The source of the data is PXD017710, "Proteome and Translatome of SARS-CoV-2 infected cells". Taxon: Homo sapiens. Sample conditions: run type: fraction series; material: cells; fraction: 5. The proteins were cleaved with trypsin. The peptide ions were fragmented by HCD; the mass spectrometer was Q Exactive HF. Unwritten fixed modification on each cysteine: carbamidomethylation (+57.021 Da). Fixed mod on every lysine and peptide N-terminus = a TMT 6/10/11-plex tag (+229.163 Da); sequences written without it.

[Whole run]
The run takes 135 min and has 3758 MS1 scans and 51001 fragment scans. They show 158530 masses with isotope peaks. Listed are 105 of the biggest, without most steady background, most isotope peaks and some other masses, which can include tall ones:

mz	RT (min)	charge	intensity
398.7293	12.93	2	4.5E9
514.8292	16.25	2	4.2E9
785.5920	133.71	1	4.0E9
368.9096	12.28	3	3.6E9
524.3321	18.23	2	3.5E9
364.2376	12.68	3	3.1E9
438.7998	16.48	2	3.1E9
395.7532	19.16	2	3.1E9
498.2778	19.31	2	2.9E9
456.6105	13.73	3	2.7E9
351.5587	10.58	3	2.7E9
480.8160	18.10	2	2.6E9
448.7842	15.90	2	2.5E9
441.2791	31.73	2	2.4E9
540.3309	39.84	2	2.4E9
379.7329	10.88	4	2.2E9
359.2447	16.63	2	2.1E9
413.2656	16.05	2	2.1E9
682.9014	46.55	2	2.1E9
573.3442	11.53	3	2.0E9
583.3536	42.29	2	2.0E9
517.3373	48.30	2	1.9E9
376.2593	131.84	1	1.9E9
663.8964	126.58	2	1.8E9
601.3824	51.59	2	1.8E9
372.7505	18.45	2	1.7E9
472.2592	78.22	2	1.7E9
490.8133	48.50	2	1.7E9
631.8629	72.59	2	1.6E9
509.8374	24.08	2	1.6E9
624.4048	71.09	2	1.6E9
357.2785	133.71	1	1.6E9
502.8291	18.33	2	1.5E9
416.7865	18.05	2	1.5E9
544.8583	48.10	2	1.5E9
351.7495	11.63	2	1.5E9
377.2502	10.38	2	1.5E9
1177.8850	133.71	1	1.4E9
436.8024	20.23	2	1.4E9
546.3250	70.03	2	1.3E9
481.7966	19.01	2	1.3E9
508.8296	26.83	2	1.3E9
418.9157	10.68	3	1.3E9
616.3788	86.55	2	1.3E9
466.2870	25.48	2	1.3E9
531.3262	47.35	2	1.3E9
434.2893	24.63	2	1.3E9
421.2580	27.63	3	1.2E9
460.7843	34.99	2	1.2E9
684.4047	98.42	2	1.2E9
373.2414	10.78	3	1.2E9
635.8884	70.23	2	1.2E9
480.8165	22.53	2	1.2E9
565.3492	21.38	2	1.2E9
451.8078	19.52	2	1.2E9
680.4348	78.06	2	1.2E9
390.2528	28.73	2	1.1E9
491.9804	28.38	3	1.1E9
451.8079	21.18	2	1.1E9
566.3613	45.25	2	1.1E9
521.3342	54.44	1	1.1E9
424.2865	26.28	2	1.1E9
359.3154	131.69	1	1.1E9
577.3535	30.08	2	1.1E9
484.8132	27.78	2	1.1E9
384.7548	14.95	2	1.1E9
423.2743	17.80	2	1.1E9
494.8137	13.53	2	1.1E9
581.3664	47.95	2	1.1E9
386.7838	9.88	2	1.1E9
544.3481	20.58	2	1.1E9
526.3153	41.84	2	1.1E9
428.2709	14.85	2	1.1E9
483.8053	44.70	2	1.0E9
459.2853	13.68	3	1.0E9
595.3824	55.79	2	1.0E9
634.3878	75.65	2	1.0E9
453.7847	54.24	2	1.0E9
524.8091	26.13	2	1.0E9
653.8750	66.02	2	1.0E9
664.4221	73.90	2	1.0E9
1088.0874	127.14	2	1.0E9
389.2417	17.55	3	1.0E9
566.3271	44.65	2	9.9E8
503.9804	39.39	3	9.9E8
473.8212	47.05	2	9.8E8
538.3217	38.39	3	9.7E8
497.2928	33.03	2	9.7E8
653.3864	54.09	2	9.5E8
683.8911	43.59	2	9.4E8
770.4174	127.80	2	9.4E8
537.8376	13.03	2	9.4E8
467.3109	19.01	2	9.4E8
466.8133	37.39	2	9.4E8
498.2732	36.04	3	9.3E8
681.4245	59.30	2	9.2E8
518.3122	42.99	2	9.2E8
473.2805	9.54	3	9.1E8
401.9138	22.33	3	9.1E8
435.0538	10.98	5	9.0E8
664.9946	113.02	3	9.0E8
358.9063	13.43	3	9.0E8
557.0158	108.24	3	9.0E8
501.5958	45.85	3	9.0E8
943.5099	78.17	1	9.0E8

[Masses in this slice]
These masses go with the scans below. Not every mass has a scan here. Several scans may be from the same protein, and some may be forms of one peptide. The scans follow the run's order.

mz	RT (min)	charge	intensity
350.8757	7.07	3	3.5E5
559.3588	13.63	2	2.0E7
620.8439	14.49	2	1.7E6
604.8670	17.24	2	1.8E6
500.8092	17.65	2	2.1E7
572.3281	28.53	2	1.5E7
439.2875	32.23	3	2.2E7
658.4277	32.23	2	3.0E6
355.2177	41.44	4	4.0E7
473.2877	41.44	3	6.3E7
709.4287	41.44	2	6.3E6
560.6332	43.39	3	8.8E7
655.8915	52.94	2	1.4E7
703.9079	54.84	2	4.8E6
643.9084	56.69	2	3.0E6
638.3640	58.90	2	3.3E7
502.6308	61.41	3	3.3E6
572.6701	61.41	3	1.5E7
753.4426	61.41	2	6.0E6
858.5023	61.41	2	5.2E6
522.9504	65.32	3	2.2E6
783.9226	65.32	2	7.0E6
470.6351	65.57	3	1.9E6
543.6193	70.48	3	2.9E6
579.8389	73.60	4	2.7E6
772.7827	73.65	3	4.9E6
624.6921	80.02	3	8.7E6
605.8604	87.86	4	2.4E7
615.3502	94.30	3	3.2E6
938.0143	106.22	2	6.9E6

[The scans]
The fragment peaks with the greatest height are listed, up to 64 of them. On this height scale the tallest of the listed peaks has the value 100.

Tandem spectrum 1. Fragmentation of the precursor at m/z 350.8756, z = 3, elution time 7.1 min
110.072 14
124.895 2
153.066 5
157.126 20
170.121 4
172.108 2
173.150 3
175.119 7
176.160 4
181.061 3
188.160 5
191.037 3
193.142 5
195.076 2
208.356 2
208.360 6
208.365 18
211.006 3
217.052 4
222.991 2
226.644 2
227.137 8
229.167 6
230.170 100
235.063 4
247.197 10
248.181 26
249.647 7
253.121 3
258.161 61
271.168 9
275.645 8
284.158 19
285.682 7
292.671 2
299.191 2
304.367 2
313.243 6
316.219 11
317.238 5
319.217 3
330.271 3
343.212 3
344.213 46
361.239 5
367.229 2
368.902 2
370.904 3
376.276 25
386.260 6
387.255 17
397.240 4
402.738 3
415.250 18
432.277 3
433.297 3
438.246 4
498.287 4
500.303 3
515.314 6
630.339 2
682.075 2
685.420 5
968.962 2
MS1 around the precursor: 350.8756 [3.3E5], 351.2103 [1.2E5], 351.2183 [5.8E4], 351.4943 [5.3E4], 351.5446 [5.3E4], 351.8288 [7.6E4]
Peptide: no reliable match

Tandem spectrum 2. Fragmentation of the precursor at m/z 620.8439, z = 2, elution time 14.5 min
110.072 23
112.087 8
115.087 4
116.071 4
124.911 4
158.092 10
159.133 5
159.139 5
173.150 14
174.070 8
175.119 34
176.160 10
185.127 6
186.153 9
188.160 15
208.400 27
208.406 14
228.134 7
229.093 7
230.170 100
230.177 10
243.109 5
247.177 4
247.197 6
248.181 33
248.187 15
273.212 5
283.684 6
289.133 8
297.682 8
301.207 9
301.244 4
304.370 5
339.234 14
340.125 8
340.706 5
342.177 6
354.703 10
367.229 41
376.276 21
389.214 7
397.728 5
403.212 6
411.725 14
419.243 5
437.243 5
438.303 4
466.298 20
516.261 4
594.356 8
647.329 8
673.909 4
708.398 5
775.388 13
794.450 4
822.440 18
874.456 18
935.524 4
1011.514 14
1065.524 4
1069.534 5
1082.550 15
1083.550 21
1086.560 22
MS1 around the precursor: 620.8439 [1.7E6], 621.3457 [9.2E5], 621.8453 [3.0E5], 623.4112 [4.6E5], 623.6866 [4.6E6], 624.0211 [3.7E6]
Peptide: HVQNNLMR
Match confidence: very high, 99%
Protein: Conserved oligomeric Golgi complex subunit 4 (COG4, Q9H9E3)
Explained peaks: 175.119 (y1) | 419.243 (y3) | 647.329 (y5) | 775.388 (y6) | 874.456 (y7) | 367.229 (b1) | 466.298 (b2) | 594.356 (b3) | 708.398 (b4) | 354.703 (b4++) | 822.440 (b5) | 411.725 (b5++) | 935.524 (b6) | 158.092 (y1-NH3) | 289.133 (y2-NH3) | 516.261 (y4-NH3) | 403.212 (b5-NH3++) | 339.234 (a1) | 438.303 (a2) | 794.450 (a5) | 342.177 (int. VQN) | 110.072 (imm. H) | 112.087 (imm. R-NH3) | 230.170 (intact tag)

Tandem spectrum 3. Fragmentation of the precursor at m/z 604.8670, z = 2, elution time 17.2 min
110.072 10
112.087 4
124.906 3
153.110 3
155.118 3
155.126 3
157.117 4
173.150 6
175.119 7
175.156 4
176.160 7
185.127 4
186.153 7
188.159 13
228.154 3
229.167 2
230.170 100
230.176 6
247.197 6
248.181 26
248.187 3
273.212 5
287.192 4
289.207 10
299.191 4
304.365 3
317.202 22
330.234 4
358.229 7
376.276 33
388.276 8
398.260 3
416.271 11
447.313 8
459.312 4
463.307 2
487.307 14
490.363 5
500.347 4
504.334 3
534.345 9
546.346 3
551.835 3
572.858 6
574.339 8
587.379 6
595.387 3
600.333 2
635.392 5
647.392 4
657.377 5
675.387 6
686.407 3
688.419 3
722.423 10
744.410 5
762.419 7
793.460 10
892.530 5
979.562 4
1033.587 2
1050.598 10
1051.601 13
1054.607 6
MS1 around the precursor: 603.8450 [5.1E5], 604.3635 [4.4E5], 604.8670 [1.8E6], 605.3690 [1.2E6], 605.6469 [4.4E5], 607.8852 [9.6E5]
Peptide: SVASTSAK
Match confidence: very high, 99%
Protein: Probable JmjC domain-containing histone demethylation protein 2C (JMJD1C, Q15652)
Explained peaks: 376.276 (y1) | 447.313 (y2) | 534.345 (y3) | 635.392 (y4) | 722.423 (y5) | 793.460 (y6) | 892.530 (y7) | 317.202 (b1) | 416.271 (b2) | 487.307 (b3) | 574.339 (b4) | 675.387 (b5) | 762.419 (b6) | 398.260 (b2-H2O) | 657.377 (b5-H2O) | 744.410 (b6-H2O) | 289.207 (a1) | 388.276 (a2) | 459.312 (a3) | 546.346 (a4) | 647.392 (a5) | 230.170 (intact tag)

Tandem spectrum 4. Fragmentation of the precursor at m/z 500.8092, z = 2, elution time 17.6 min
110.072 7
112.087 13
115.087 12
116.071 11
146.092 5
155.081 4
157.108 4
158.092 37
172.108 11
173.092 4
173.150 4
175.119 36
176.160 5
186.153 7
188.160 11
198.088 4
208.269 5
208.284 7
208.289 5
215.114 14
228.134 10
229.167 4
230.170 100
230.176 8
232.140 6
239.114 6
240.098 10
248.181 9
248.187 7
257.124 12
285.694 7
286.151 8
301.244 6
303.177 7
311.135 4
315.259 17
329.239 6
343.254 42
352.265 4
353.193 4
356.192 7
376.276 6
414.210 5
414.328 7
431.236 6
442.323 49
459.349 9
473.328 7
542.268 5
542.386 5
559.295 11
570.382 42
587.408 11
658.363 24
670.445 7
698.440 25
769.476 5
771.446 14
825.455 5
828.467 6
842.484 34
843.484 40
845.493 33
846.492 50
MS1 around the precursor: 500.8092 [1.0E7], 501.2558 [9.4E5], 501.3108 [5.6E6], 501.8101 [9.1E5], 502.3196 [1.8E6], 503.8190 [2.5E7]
Peptide: LVQQAGR
Match confidence: very high, 99%
Protein: Myb-binding protein 1A (MYBBP1A, Q9BQG0)
Explained peaks: 175.119 (y1) | 232.140 (y2) | 303.177 (y3) | 431.236 (y4) | 559.295 (y5) | 658.363 (y6) | 343.254 (b1) | 442.323 (b2) | 570.382 (b3) | 698.440 (b4) | 769.476 (b5) | 157.108 (y1-H2O) | 158.092 (y1-NH3) | 215.114 (y2-NH3) | 286.151 (y3-NH3) | 414.210 (y4-NH3) | 542.268 (y5-NH3) | 315.259 (a1) | 414.328 (a2) | 542.386 (a3) | 670.445 (a4) | 257.124 (int. QAG) | 356.192 (int. VQQ) | 112.087 (imm. R-NH3) | 230.170 (intact tag)

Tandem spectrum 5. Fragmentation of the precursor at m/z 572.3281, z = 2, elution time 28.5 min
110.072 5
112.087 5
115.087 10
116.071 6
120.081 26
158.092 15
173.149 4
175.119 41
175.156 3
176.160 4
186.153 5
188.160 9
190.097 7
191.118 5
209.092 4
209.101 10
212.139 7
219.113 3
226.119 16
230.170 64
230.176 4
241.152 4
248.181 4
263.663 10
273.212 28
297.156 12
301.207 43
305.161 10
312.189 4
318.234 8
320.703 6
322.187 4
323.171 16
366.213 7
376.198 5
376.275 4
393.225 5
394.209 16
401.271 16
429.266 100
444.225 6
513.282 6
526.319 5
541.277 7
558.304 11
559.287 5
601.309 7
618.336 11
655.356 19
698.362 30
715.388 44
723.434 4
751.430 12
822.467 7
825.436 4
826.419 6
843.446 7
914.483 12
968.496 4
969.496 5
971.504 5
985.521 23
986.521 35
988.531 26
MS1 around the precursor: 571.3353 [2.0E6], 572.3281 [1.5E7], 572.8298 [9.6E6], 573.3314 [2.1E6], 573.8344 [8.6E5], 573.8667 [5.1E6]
Peptide: AQPPQAFR
Match confidence: very high, 99%
Protein: AT-rich interactive domain-containing protein 3A (ARID3A, Q99856)
Explained peaks: 175.119 (y1) | 322.187 (y2) | 393.225 (y3) | 618.336 (y5) | 715.388 (y6) | 843.446 (y7) | 301.207 (b1) | 429.266 (b2) | 526.319 (b3) | 751.430 (b5) | 822.467 (b6) | 158.092 (y1-NH3) | 305.161 (y2-NH3) | 376.198 (y3-NH3) | 601.309 (y5-NH3) | 698.362 (y6-NH3) | 826.419 (y7-NH3) | 273.212 (a1) | 401.271 (a2) | 723.434 (a5) | 191.118 (int. AF-CO) | 219.113 (int. AF) | 226.119 (int. QP) | 297.156 (int. PQA) | 323.171 (int. QPP) | 394.209 (int. PPQA) | 444.225 (int. PQAF) | 541.277 (int. PPQAF) | 112.087 (imm. R-NH3) | 120.081 (imm. F) | 230.170 (intact tag)

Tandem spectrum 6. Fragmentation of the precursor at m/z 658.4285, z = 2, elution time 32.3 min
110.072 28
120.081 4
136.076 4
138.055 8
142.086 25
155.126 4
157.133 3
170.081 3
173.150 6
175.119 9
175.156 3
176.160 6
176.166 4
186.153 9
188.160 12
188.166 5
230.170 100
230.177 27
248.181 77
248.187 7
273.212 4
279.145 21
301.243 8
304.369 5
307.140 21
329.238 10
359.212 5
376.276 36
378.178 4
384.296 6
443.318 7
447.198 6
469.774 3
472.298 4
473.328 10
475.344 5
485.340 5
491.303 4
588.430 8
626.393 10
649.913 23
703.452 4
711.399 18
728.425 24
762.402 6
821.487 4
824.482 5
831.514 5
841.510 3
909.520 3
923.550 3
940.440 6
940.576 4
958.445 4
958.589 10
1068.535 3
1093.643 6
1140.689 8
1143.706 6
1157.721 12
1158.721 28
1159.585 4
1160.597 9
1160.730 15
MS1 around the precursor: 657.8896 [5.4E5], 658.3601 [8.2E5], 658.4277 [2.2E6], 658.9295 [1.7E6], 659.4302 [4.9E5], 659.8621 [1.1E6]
Peptide: VRQDLVK
Match confidence: very high, 99%
Protein: Pyruvate dehydrogenase protein X component, mitochondrial (PDHX, O00330)
Explained peaks: 376.276 (y1) | 475.344 (y2) | 588.430 (y3) | 703.452 (y4) | 831.514 (y5) | 329.238 (b1) | 485.340 (b2) | 728.425 (b4) | 841.510 (b5) | 940.576 (b6) | 711.399 (b4-NH3) | 824.482 (b5-NH3) | 923.550 (b6-NH3) | 301.243 (a1) | 649.913 (precursor-NH3++) | 230.170 (intact tag)

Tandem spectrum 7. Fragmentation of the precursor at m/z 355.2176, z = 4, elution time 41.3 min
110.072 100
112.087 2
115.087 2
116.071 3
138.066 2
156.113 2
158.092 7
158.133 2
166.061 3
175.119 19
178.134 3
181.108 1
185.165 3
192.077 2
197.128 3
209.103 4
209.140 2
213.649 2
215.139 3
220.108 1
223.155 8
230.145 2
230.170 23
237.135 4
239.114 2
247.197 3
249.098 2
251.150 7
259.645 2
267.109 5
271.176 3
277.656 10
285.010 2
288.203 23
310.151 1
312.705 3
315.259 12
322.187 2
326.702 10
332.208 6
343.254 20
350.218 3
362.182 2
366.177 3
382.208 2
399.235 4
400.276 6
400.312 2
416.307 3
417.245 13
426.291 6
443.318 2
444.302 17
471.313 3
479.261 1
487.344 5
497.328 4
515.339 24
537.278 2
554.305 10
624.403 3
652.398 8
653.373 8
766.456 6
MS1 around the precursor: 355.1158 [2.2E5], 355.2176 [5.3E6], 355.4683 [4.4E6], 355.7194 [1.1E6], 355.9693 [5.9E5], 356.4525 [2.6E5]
Peptide: ITAHLVHELR
Match confidence: very high, 99%
Protein: 3-ketoacyl-CoA thiolase, mitochondrial (ACAA2, P42765)
Explained peaks: 175.119 (y1) | 288.203 (y2) | 417.245 (y3) | 554.305 (y4) | 277.656 (y4++) | 653.373 (y5) | 766.456 (y6) | 343.254 (b1) | 444.302 (b2) | 515.339 (b3) | 652.398 (b4) | 326.702 (b4++) | 158.092 (y1-NH3) | 271.176 (y2-NH3) | 399.235 (y3-H2O) | 537.278 (y4-NH3) | 426.291 (b2-H2O) | 497.328 (b3-H2O) | 315.259 (a1) | 416.307 (a2) | 487.344 (a3) | 624.403 (a4) | 181.108 (int. AH-CO) | 209.103 (int. AH) | 209.140 (int. VH-CO) | 223.155 (int. HL-CO) | 237.135 (int. VH) | 239.114 (int. HE-CO) | 249.098 (int. HE-H2O) | 251.150 (int. HL) | 267.109 (int. HE) | 310.151 (int. TAH) | 322.187 (int. AHL) | 350.218 (int. HLV) | 366.177 (int. VHE) | 479.261 (int. LVHE) | 110.072 (imm. H) | 112.087 (imm. R-NH3) | 230.170 (intact tag)

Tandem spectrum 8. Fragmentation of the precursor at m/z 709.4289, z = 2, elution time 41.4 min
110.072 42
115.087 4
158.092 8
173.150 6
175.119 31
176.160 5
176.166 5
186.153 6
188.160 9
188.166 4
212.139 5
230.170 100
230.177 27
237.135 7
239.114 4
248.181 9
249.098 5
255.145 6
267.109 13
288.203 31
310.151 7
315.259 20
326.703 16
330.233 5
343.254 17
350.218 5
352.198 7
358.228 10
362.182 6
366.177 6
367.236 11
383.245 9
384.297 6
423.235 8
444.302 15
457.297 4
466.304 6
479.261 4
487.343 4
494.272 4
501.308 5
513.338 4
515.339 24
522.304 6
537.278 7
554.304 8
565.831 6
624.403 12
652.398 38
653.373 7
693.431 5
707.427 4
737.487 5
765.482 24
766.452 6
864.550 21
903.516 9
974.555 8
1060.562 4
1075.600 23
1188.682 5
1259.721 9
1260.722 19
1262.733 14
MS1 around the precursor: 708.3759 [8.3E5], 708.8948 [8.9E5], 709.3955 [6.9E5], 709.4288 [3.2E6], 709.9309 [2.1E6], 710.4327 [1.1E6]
Same neutral mass as scan 7, in a different charge state and at about the same time. The peaks in common include that scan's b2, b3, b4, y1, y2, y4, y5 and y6.
Peptide: ITAHLVHELR
Match confidence: very high, 99%
Protein: 3-ketoacyl-CoA thiolase, mitochondrial (ACAA2, P42765)
Explained peaks: 175.119 (y1) | 288.203 (y2) | 554.304 (y4) | 653.373 (y5) | 766.452 (y6) | 903.516 (y7) | 974.555 (y8) | 1075.600 (y9) | 343.254 (b1) | 444.302 (b2) | 515.339 (b3) | 652.398 (b4) | 765.482 (b5) | 383.245 (b5++) | 864.550 (b6) | 501.308 (b7++) | 565.831 (b8++) | 158.092 (y1-NH3) | 537.278 (y4-NH3) | 315.259 (a1) | 487.343 (a3) | 624.403 (a4) | 737.487 (a5) | 237.135 (int. VH) | 239.114 (int. HE-CO) | 249.098 (int. HE-H2O) | 267.109 (int. HE) | 310.151 (int. TAH) | 350.218 (int. HLV) | 366.177 (int. VHE) | 423.235 (int. TAHL) | 479.261 (int. LVHE) | 110.072 (imm. H) | 230.170 (intact tag)

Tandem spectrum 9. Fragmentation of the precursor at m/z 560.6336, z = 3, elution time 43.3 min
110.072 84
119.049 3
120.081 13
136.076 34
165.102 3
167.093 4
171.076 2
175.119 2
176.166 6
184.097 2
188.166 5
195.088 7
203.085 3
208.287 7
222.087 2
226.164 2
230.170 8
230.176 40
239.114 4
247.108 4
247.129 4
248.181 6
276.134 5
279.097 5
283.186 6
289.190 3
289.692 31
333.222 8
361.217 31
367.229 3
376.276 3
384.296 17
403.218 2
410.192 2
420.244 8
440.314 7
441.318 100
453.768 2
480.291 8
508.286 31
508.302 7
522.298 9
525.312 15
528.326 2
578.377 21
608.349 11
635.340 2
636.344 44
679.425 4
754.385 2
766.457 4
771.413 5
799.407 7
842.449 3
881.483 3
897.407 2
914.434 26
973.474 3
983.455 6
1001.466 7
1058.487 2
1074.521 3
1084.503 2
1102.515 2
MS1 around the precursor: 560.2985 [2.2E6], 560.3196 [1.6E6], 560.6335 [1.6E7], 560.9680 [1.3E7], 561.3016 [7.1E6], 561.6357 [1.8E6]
Peptide: no peptide assigned

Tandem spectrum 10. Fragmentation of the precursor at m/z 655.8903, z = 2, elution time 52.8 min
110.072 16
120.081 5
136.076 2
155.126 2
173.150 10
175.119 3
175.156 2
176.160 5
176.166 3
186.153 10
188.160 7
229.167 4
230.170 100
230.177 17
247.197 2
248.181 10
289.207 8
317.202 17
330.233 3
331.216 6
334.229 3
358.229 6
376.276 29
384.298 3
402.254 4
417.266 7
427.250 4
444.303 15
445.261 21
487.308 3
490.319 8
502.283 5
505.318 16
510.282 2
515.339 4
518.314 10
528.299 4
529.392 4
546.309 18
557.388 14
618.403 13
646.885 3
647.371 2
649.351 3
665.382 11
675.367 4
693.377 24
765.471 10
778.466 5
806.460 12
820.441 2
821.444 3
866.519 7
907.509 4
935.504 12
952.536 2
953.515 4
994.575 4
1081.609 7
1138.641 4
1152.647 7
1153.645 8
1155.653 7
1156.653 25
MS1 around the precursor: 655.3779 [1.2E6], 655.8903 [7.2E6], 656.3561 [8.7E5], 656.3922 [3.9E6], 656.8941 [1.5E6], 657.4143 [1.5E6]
Peptide: SQTFLEK
Match confidence: very high, 99%
Protein: Torsin-1A-interacting protein 1 (TOR1AIP1, Q5JTV8)
Explained peaks: 376.276 (y1) | 505.318 (y2) | 618.403 (y3) | 765.471 (y4) | 866.519 (y5) | 994.575 (y6) | 317.202 (b1) | 445.261 (b2) | 546.309 (b3) | 693.377 (b4) | 806.460 (b5) | 935.504 (b6) | 487.308 (y2-H2O) | 427.250 (b2-H2O) | 528.299 (b3-H2O) | 675.367 (b4-H2O) | 289.207 (a1) | 417.266 (a2) | 518.314 (a3) | 665.382 (a4) | 778.466 (a5) | 907.509 (a6) | 646.885 (precursor-H2O++) | 647.371 (precursor-NH3++) | 120.081 (imm. F) | 230.170 (intact tag)

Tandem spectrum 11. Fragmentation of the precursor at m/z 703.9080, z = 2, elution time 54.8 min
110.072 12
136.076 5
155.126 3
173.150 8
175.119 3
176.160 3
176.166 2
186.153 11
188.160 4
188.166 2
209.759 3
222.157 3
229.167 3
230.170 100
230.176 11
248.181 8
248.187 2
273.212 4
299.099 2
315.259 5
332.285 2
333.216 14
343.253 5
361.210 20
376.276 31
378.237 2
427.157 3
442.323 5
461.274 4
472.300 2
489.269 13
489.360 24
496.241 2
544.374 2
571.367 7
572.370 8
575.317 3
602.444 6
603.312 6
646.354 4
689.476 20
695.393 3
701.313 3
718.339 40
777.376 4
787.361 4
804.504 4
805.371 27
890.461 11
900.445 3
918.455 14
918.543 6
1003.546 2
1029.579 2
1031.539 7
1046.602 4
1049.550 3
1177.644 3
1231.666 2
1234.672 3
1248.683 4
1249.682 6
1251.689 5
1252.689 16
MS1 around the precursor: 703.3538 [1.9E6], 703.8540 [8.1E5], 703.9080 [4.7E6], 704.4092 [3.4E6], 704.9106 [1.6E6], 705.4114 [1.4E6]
Peptide: MQNDSILK
Match confidence: very high, 99%
Protein: Torsin-1A-interacting protein 1 (TOR1AIP1, Q5JTV8)
Explained peaks: 376.276 (y1) | 489.360 (y2) | 602.444 (y3) | 689.476 (y4) | 804.504 (y5) | 918.543 (y6) | 1046.602 (y7) | 361.210 (b1) | 489.269 (b2) | 603.312 (b3) | 718.339 (b4) | 805.371 (b5) | 918.455 (b6) | 1031.539 (b7) | 1029.579 (y7-NH3) | 701.313 (b4-NH3) | 787.361 (b5-H2O) | 900.445 (b6-H2O) | 333.216 (a1) | 461.274 (a2) | 575.317 (a3) | 777.376 (a5) | 890.461 (a6) | 1003.546 (a7) | 695.393 (precursor-NH3++) | 230.170 (intact tag)

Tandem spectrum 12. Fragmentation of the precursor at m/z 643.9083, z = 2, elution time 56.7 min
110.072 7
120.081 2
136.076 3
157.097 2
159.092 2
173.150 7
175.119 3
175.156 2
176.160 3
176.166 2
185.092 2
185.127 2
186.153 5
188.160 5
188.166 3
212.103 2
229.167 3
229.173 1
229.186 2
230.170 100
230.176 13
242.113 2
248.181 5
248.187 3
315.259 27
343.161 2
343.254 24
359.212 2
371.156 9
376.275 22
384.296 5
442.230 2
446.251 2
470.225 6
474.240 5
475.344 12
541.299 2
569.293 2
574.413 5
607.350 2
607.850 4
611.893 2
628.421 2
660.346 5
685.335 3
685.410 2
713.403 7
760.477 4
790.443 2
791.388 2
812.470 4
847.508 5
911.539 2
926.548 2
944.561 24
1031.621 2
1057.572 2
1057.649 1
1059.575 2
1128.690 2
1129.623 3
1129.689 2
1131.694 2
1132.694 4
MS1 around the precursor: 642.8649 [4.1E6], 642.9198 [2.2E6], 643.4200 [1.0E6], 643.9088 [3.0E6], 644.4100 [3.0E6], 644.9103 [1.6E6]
Peptide: LPSGEVVK
Match confidence: very high, 99%
Protein: E1A-binding protein p400 (EP400, Q96L91)
Explained peaks: 376.275 (y1) | 475.344 (y2) | 574.413 (y3) | 760.477 (y5) | 847.508 (y6) | 944.561 (y7) | 343.254 (b1) | 713.403 (b5) | 812.470 (b6) | 911.539 (b7) | 926.548 (y7-H2O) | 315.259 (a1) | 685.410 (a5) | 242.113 (int. PSG) | 371.156 (int. PSGE) | 470.225 (int. PSGEV) | 569.293 (int. PSGEVV) | 230.170 (intact tag)

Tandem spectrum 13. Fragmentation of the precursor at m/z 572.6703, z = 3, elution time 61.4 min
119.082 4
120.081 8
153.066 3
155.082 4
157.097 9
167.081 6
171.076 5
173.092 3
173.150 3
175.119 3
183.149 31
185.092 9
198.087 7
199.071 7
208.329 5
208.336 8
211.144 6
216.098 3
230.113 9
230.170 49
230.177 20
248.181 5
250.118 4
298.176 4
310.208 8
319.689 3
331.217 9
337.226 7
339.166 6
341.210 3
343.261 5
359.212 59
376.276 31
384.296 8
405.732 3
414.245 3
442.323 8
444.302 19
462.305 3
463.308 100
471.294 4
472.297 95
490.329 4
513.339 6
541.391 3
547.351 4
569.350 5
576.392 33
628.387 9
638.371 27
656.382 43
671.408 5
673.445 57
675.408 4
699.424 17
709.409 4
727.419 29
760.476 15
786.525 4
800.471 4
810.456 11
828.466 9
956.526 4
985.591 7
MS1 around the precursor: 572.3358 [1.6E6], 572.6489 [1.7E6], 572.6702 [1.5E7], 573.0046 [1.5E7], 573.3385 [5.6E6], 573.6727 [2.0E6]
Peptide: EIPSATQSPISK
Match confidence: very high, 99%
Protein: Myb-binding protein 1A (MYBBP1A, Q9BQG0)
Explained peaks: 376.276 (y1) | 463.308 (y2) | 576.392 (y3) | 673.445 (y4) | 337.226 (y4++) | 760.476 (y5) | 359.212 (b1) | 472.297 (b2) | 569.350 (b3) | 656.382 (b4) | 727.419 (b5) | 828.466 (b6) | 956.526 (b7) | 638.371 (b4-H2O) | 709.409 (b5-H2O) | 810.456 (b6-H2O) | 331.217 (a1) | 444.302 (a2) | 628.387 (a4) | 699.424 (a5) | 800.471 (a6) | 155.082 (int. AT-H2O) | 157.097 (int. PS-CO) | 167.081 (int. PS-H2O) | 173.092 (int. AT) | 183.149 (int. IP-CO) | 185.092 (int. PS) | 198.087 (int. QS-H2O) | 211.144 (int. IP) | 216.098 (int. QS) | 230.113 (int. TQ) | 298.176 (int. IPS) | 230.170 (intact tag)

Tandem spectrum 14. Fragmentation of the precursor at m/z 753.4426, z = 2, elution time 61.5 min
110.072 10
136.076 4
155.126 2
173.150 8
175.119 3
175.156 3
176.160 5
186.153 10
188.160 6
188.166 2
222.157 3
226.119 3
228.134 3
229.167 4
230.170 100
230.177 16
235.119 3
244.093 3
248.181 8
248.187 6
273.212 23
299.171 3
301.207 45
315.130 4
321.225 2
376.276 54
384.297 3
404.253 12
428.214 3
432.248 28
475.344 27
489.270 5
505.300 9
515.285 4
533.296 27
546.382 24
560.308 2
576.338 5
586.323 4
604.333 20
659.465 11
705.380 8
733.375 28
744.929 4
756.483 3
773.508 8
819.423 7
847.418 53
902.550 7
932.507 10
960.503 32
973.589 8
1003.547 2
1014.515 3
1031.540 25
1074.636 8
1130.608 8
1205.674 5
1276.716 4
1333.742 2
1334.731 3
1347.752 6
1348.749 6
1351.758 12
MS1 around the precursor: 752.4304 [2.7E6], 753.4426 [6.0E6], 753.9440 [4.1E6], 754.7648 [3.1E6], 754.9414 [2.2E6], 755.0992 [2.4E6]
Peptide: AMTAENLAVK
Match confidence: very high, 99%
Protein: 3-ketoacyl-CoA thiolase, mitochondrial (ACAA2, P42765)
Explained peaks: 376.276 (y1) | 475.344 (y2) | 546.382 (y3) | 659.465 (y4) | 773.508 (y5) | 902.550 (y6) | 973.589 (y7) | 1074.636 (y8) | 1205.674 (y9) | 301.207 (b1) | 432.248 (b2) | 533.296 (b3) | 604.333 (b4) | 733.375 (b5) | 847.418 (b6) | 960.503 (b7) | 1031.540 (b8) | 1130.608 (b9) | 756.483 (y5-NH3) | 515.285 (b3-H2O) | 586.323 (b4-H2O) | 1014.515 (b8-NH3) | 273.212 (a1) | 404.253 (a2) | 505.300 (a3) | 576.338 (a4) | 705.380 (a5) | 819.423 (a6) | 932.507 (a7) | 1003.547 (a8) | 744.929 (precursor-NH3++) | 228.134 (int. NL) | 244.093 (int. EN) | 299.171 (int. NLA) | 315.130 (int. AEN) | 428.214 (int. AENL) | 230.170 (intact tag)

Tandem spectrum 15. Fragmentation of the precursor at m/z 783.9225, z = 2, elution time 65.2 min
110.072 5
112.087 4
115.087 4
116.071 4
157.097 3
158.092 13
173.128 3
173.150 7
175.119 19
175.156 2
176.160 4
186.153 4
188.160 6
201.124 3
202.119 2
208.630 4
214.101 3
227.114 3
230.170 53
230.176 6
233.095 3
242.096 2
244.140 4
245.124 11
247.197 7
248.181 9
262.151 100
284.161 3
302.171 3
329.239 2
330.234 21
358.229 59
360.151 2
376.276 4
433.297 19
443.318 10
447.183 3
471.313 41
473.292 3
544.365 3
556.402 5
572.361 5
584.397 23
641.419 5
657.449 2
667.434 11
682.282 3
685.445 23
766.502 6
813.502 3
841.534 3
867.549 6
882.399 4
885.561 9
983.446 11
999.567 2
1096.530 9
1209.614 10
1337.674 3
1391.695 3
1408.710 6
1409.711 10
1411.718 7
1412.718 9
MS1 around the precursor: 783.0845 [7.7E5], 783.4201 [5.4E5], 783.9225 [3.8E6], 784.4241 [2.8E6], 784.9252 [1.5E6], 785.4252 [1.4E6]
Peptide: QLITVTMSSDSR
Match confidence: very high, 99%
Protein: Pyruvate dehydrogenase protein X component, mitochondrial (PDHX, O00330)
Explained peaks: 175.119 (y1) | 262.151 (y2) | 682.282 (y6) | 882.399 (y8) | 983.446 (y9) | 1096.530 (y10) | 1209.614 (y11) | 358.229 (b1) | 471.313 (b2) | 584.397 (b3) | 685.445 (b4) | 885.561 (b6) | 158.092 (y1-NH3) | 244.140 (y2-H2O) | 245.124 (y2-NH3) | 360.151 (y3-NH3) | 447.183 (y4-NH3) | 667.434 (b4-H2O) | 766.502 (b5-H2O) | 867.549 (b6-H2O) | 999.567 (b7-NH3) | 330.234 (a1) | 443.318 (a2) | 556.402 (a3) | 657.449 (a4) | 173.128 (int. TV-CO) | 201.124 (int. TV) | 233.095 (int. TM) | 284.161 (int. TVT-H2O) | 302.171 (int. TVT) | 112.087 (imm. R-NH3) | 230.170 (intact tag)

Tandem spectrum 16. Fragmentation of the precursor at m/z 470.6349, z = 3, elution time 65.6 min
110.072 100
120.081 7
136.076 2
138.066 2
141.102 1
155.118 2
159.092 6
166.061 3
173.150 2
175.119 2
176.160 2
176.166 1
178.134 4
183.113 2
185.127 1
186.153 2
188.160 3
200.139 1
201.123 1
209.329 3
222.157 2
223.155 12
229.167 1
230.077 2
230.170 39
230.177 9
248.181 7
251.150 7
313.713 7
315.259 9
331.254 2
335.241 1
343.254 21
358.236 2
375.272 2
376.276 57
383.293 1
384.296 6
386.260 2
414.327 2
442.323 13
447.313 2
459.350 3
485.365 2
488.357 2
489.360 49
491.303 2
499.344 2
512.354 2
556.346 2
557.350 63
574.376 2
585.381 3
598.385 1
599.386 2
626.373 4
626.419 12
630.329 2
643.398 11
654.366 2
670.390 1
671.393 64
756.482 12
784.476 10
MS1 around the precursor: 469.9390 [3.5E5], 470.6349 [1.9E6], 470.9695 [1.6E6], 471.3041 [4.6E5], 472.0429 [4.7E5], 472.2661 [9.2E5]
Peptide: LVDNIHIK
Match confidence: very high, 99%
Protein: Ubiquitin carboxyl-terminal hydrolase 34 (USP34, Q70CQ2)
Explained peaks: 376.276 (y1) | 489.360 (y2) | 626.419 (y3) | 313.713 (y3++) | 343.254 (b1) | 442.323 (b2) | 557.350 (b3) | 671.393 (b4) | 784.476 (b5) | 654.366 (b4-NH3) | 315.259 (a1) | 414.327 (a2) | 643.398 (a4) | 756.482 (a5) | 223.155 (int. IH-CO) | 230.077 (int. DN) | 251.150 (int. IH) | 110.072 (imm. H) | 230.170 (intact tag)

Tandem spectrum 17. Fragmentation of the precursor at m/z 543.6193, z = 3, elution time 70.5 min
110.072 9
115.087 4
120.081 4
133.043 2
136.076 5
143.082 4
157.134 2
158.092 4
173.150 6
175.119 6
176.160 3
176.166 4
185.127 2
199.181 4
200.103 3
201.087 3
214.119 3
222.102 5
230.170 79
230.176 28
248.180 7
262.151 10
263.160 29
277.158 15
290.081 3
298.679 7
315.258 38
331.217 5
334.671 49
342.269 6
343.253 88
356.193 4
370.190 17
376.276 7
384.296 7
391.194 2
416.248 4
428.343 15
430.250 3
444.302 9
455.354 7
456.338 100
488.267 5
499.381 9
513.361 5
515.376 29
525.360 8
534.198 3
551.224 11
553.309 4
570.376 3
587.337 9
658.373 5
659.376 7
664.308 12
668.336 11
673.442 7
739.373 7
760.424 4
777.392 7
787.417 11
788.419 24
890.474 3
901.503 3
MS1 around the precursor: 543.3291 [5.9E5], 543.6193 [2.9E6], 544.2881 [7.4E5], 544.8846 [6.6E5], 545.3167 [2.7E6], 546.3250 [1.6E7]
Peptide: WHDALLLCESR
Match confidence: very high, 99%
Protein: C-type mannose receptor 2 (MRC2, Q9UBG0)
Explained peaks: 175.119 (y1) | 262.151 (y2) | 391.194 (y3) | 551.224 (y4) | 664.308 (y5) | 777.392 (y6) | 890.474 (y7) | 416.248 (b1) | 553.309 (b2) | 277.158 (b2++) | 668.336 (b3) | 334.671 (b3++) | 739.373 (b4) | 370.190 (b4++) | 158.092 (y1-NH3) | 534.198 (y4-NH3) | 110.072 (imm. H) | 133.043 (imm. C(cam)) | 230.170 (intact tag)

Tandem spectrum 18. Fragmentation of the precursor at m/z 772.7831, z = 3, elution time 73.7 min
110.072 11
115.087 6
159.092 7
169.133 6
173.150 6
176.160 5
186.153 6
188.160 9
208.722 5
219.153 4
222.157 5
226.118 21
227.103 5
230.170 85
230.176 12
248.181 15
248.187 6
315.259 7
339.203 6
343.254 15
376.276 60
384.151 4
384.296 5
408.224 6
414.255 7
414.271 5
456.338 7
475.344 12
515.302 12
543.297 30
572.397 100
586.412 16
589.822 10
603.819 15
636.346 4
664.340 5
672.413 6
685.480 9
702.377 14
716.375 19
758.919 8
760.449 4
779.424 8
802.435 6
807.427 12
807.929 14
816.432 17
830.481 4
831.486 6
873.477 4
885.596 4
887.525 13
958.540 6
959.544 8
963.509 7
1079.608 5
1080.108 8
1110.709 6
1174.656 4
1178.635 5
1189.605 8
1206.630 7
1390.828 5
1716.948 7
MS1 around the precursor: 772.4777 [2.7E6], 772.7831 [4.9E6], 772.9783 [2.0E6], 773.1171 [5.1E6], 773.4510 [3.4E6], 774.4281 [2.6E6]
Peptide: PSEPRPSPEPQISIPVK
Match confidence: very high, 99%
Protein: Pyruvate dehydrogenase protein X component, mitochondrial (PDHX, O00330)
Explained peaks: 376.276 (y1) | 475.344 (y2) | 572.397 (y3) | 685.480 (y4) | 885.596 (y6) | 1110.709 (y8) | 887.525 (y14++) | 414.255 (b2) | 543.297 (b3) | 1206.630 (b9) | 603.819 (b9++) | 716.375 (b11++) | 816.432 (b13++) | 830.481 (y13-NH3++) | 779.424 (b5-NH3) | 963.509 (b7-NH3) | 1189.605 (b9-NH3) | 807.427 (b13-H2O++) | 515.302 (a3) | 1178.635 (a9) | 226.118 (int. PQ) | 227.103 (int. EP) | 339.203 (int. PQI) | 664.340 (int. PRPSPE) | 230.170 (intact tag) | 807.929 (b13-H2O++ isotope)

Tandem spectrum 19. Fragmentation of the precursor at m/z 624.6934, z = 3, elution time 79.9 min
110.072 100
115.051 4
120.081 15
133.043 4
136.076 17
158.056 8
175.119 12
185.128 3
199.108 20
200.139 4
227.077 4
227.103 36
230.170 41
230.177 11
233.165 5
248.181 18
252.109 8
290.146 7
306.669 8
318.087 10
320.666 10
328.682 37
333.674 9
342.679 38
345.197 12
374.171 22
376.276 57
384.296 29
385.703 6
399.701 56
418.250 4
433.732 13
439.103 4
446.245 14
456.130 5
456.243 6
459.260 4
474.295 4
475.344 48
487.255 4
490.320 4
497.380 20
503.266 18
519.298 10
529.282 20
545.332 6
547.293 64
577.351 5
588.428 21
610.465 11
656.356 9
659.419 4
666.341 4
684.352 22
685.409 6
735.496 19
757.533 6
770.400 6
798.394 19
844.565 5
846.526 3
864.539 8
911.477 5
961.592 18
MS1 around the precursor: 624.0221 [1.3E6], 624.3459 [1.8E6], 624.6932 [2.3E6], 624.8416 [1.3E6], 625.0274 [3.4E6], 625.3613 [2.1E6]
Peptide: DTTHNLPEFIVK
Match confidence: very high, 99%
Protein: Plexin-B2 (PLXNB2, O15031)
Explained peaks: 376.276 (y1) | 475.344 (y2) | 588.428 (y3) | 735.496 (y4) | 864.539 (y5) | 961.592 (y6) | 345.197 (b1) | 446.245 (b2) | 547.293 (b3) | 684.352 (b4) | 342.679 (b4++) | 798.394 (b5) | 399.701 (b5++) | 911.477 (b6) | 456.243 (b6++) | 846.526 (y5-H2O) | 529.282 (b3-H2O) | 666.341 (b4-H2O) | 333.674 (b4-H2O++) | 418.250 (a2) | 519.298 (a3) | 656.356 (a4) | 770.400 (a5) | 199.108 (int. PE-CO) | 227.103 (int. PE) | 252.109 (int. HN) | 374.171 (int. PEF) | 487.255 (int. LPEF) | 110.072 (imm. H) | 120.081 (imm. F) | 230.170 (intact tag)

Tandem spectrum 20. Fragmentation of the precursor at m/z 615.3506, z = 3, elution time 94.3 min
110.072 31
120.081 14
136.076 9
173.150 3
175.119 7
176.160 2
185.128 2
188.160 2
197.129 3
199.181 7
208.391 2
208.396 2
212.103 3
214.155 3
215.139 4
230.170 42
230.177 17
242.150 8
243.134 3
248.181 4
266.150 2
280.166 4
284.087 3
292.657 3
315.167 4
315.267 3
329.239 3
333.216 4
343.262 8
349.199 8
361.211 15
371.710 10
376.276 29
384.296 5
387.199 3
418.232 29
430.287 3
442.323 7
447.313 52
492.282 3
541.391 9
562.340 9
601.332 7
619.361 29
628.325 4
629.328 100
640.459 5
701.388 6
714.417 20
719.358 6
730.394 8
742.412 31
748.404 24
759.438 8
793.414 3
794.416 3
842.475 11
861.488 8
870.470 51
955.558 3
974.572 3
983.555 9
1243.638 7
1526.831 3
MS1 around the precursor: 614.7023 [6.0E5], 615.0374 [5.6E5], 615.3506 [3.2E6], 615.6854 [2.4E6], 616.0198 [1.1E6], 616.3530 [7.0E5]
Peptide: MGPNLQLIEGDAK
Match confidence: very high, 99%
Protein: Conserved oligomeric Golgi complex subunit 4 (COG4, Q9H9E3)
Explained peaks: 376.276 (y1) | 447.313 (y2) | 562.340 (y3) | 619.361 (y4) | 748.404 (y5) | 861.488 (y6) | 974.572 (y7) | 361.211 (b1) | 418.232 (b2) | 629.328 (b4) | 742.412 (b5) | 870.470 (b6) | 983.555 (b7) | 430.287 (y2-NH3) | 730.394 (y5-H2O) | 333.216 (a1) | 601.332 (a4) | 714.417 (a5) | 842.475 (a6) | 955.558 (a7) | 212.103 (int. PN) | 214.155 (int. LQ-CO) | 215.139 (int. IE-CO) | 242.150 (int. LQ) | 243.134 (int. IE) | 230.170 (intact tag)

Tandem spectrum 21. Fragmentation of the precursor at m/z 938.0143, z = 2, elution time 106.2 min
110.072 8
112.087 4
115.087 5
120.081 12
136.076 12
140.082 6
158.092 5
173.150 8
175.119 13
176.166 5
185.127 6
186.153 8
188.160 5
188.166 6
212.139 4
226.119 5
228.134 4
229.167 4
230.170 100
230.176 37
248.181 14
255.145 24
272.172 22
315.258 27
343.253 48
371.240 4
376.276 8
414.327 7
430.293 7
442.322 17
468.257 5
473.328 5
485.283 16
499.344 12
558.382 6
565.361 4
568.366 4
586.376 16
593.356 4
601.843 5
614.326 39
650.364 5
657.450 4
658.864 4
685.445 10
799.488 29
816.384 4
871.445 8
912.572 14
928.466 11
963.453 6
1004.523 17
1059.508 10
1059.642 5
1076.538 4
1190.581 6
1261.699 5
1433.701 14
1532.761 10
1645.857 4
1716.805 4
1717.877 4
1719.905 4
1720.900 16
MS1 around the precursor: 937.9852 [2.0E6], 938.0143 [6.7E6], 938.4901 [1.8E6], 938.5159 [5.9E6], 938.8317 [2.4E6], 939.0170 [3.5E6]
Peptide: LVGSVNLFSDENVPR
Match confidence: very high, 99%
Protein: Myb-binding protein 1A (MYBBP1A, Q9BQG0)
Explained peaks: 175.119 (y1) | 272.172 (y2) | 371.240 (y3) | 485.283 (y4) | 614.326 (y5) | 816.384 (y7) | 963.453 (y8) | 1076.538 (y9) | 1190.581 (y10) | 1433.701 (y13) | 1532.761 (y14) | 343.253 (b1) | 442.322 (b2) | 499.344 (b3) | 586.376 (b4) | 685.445 (b5) | 799.488 (b6) | 912.572 (b7) | 1059.642 (b8) | 1261.699 (b10) | 158.092 (y1-NH3) | 255.145 (y2-NH3) | 468.257 (y4-NH3) | 1059.508 (y9-NH3) | 568.366 (b4-H2O) | 315.258 (a1) | 414.327 (a2) | 558.382 (a4) | 657.450 (a5) | 228.134 (int. NL) | 112.087 (imm. R-NH3) | 120.081 (imm. F) | 230.170 (intact tag)

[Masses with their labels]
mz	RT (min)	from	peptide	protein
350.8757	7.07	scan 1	no label	-
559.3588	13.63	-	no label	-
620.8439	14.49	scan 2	HVQNNLMR	COG4
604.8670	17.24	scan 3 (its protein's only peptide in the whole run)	SVASTSAK	JMJD1C (rests on one peptide)
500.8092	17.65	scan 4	LVQQAGR	MYBBP1A
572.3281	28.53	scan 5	AQPPQAFR	ARID3A
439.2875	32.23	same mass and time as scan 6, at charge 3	VRQDLVK	PDHX
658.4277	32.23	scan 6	VRQDLVK	PDHX
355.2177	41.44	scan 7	ITAHLVHELR	ACAA2
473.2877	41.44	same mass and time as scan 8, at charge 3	ITAHLVHELR	ACAA2
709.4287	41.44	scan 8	ITAHLVHELR	ACAA2
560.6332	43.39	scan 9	no label	-
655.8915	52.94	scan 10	SQTFLEK	TOR1AIP1
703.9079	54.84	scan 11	MQNDSILK	TOR1AIP1
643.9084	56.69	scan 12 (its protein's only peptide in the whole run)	LPSGEVVK	EP400 (rests on one peptide)
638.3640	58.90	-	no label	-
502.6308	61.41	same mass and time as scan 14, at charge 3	AMTAENLAVK	ACAA2
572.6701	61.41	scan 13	EIPSATQSPISK	MYBBP1A
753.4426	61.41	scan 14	AMTAENLAVK	ACAA2
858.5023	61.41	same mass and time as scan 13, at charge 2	EIPSATQSPISK	MYBBP1A
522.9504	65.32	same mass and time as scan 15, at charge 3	QLITVTMSSDSR	PDHX
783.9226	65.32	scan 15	QLITVTMSSDSR	PDHX
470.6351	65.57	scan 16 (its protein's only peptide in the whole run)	LVDNIHIK	USP34 (rests on one peptide)
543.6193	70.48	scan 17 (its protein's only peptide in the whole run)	WHDALLLCESR	MRC2 (rests on one peptide)
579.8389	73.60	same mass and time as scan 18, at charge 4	PSEPRPSPEPQISIPVK	PDHX
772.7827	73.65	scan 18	PSEPRPSPEPQISIPVK	PDHX
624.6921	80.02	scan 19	DTTHNLPEFIVK	PLXNB2
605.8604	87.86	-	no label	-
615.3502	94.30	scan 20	MGPNLQLIEGDAK	COG4
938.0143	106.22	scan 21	LVGSVNLFSDENVPR	MYBBP1A

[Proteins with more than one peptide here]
- Scans 2 and 20: 2 peptides of Conserved oligomeric Golgi complex subunit 4 (COG4, Q9H9E3). These scans cover residues 80-92 and 333-340 of its 785 residues.
- Scans 4, 13 and 21: 3 peptides of Myb-binding protein 1A (MYBBP1A, Q9BQG0). These scans cover residues 232-246, 907-913 and 1156-1167 of its 1328 residues.
- Scans 6, 15 and 18: 3 peptides of Pyruvate dehydrogenase protein X component, mitochondrial (PDHX, O00330). These scans cover residues 156-172, 315-321 and 465-476 of its 501 residues.
- Scans 7, 8 and 14: 2 peptides of 3-ketoacyl-CoA thiolase, mitochondrial (ACAA2, P42765). These scans cover residues 162-171 and 361-370 of its 397 residues.
- Scans 10 and 11: 2 peptides of Torsin-1A-interacting protein 1 (TOR1AIP1, Q5JTV8). These scans cover residues 301-308 and 390-396 of its 583 residues.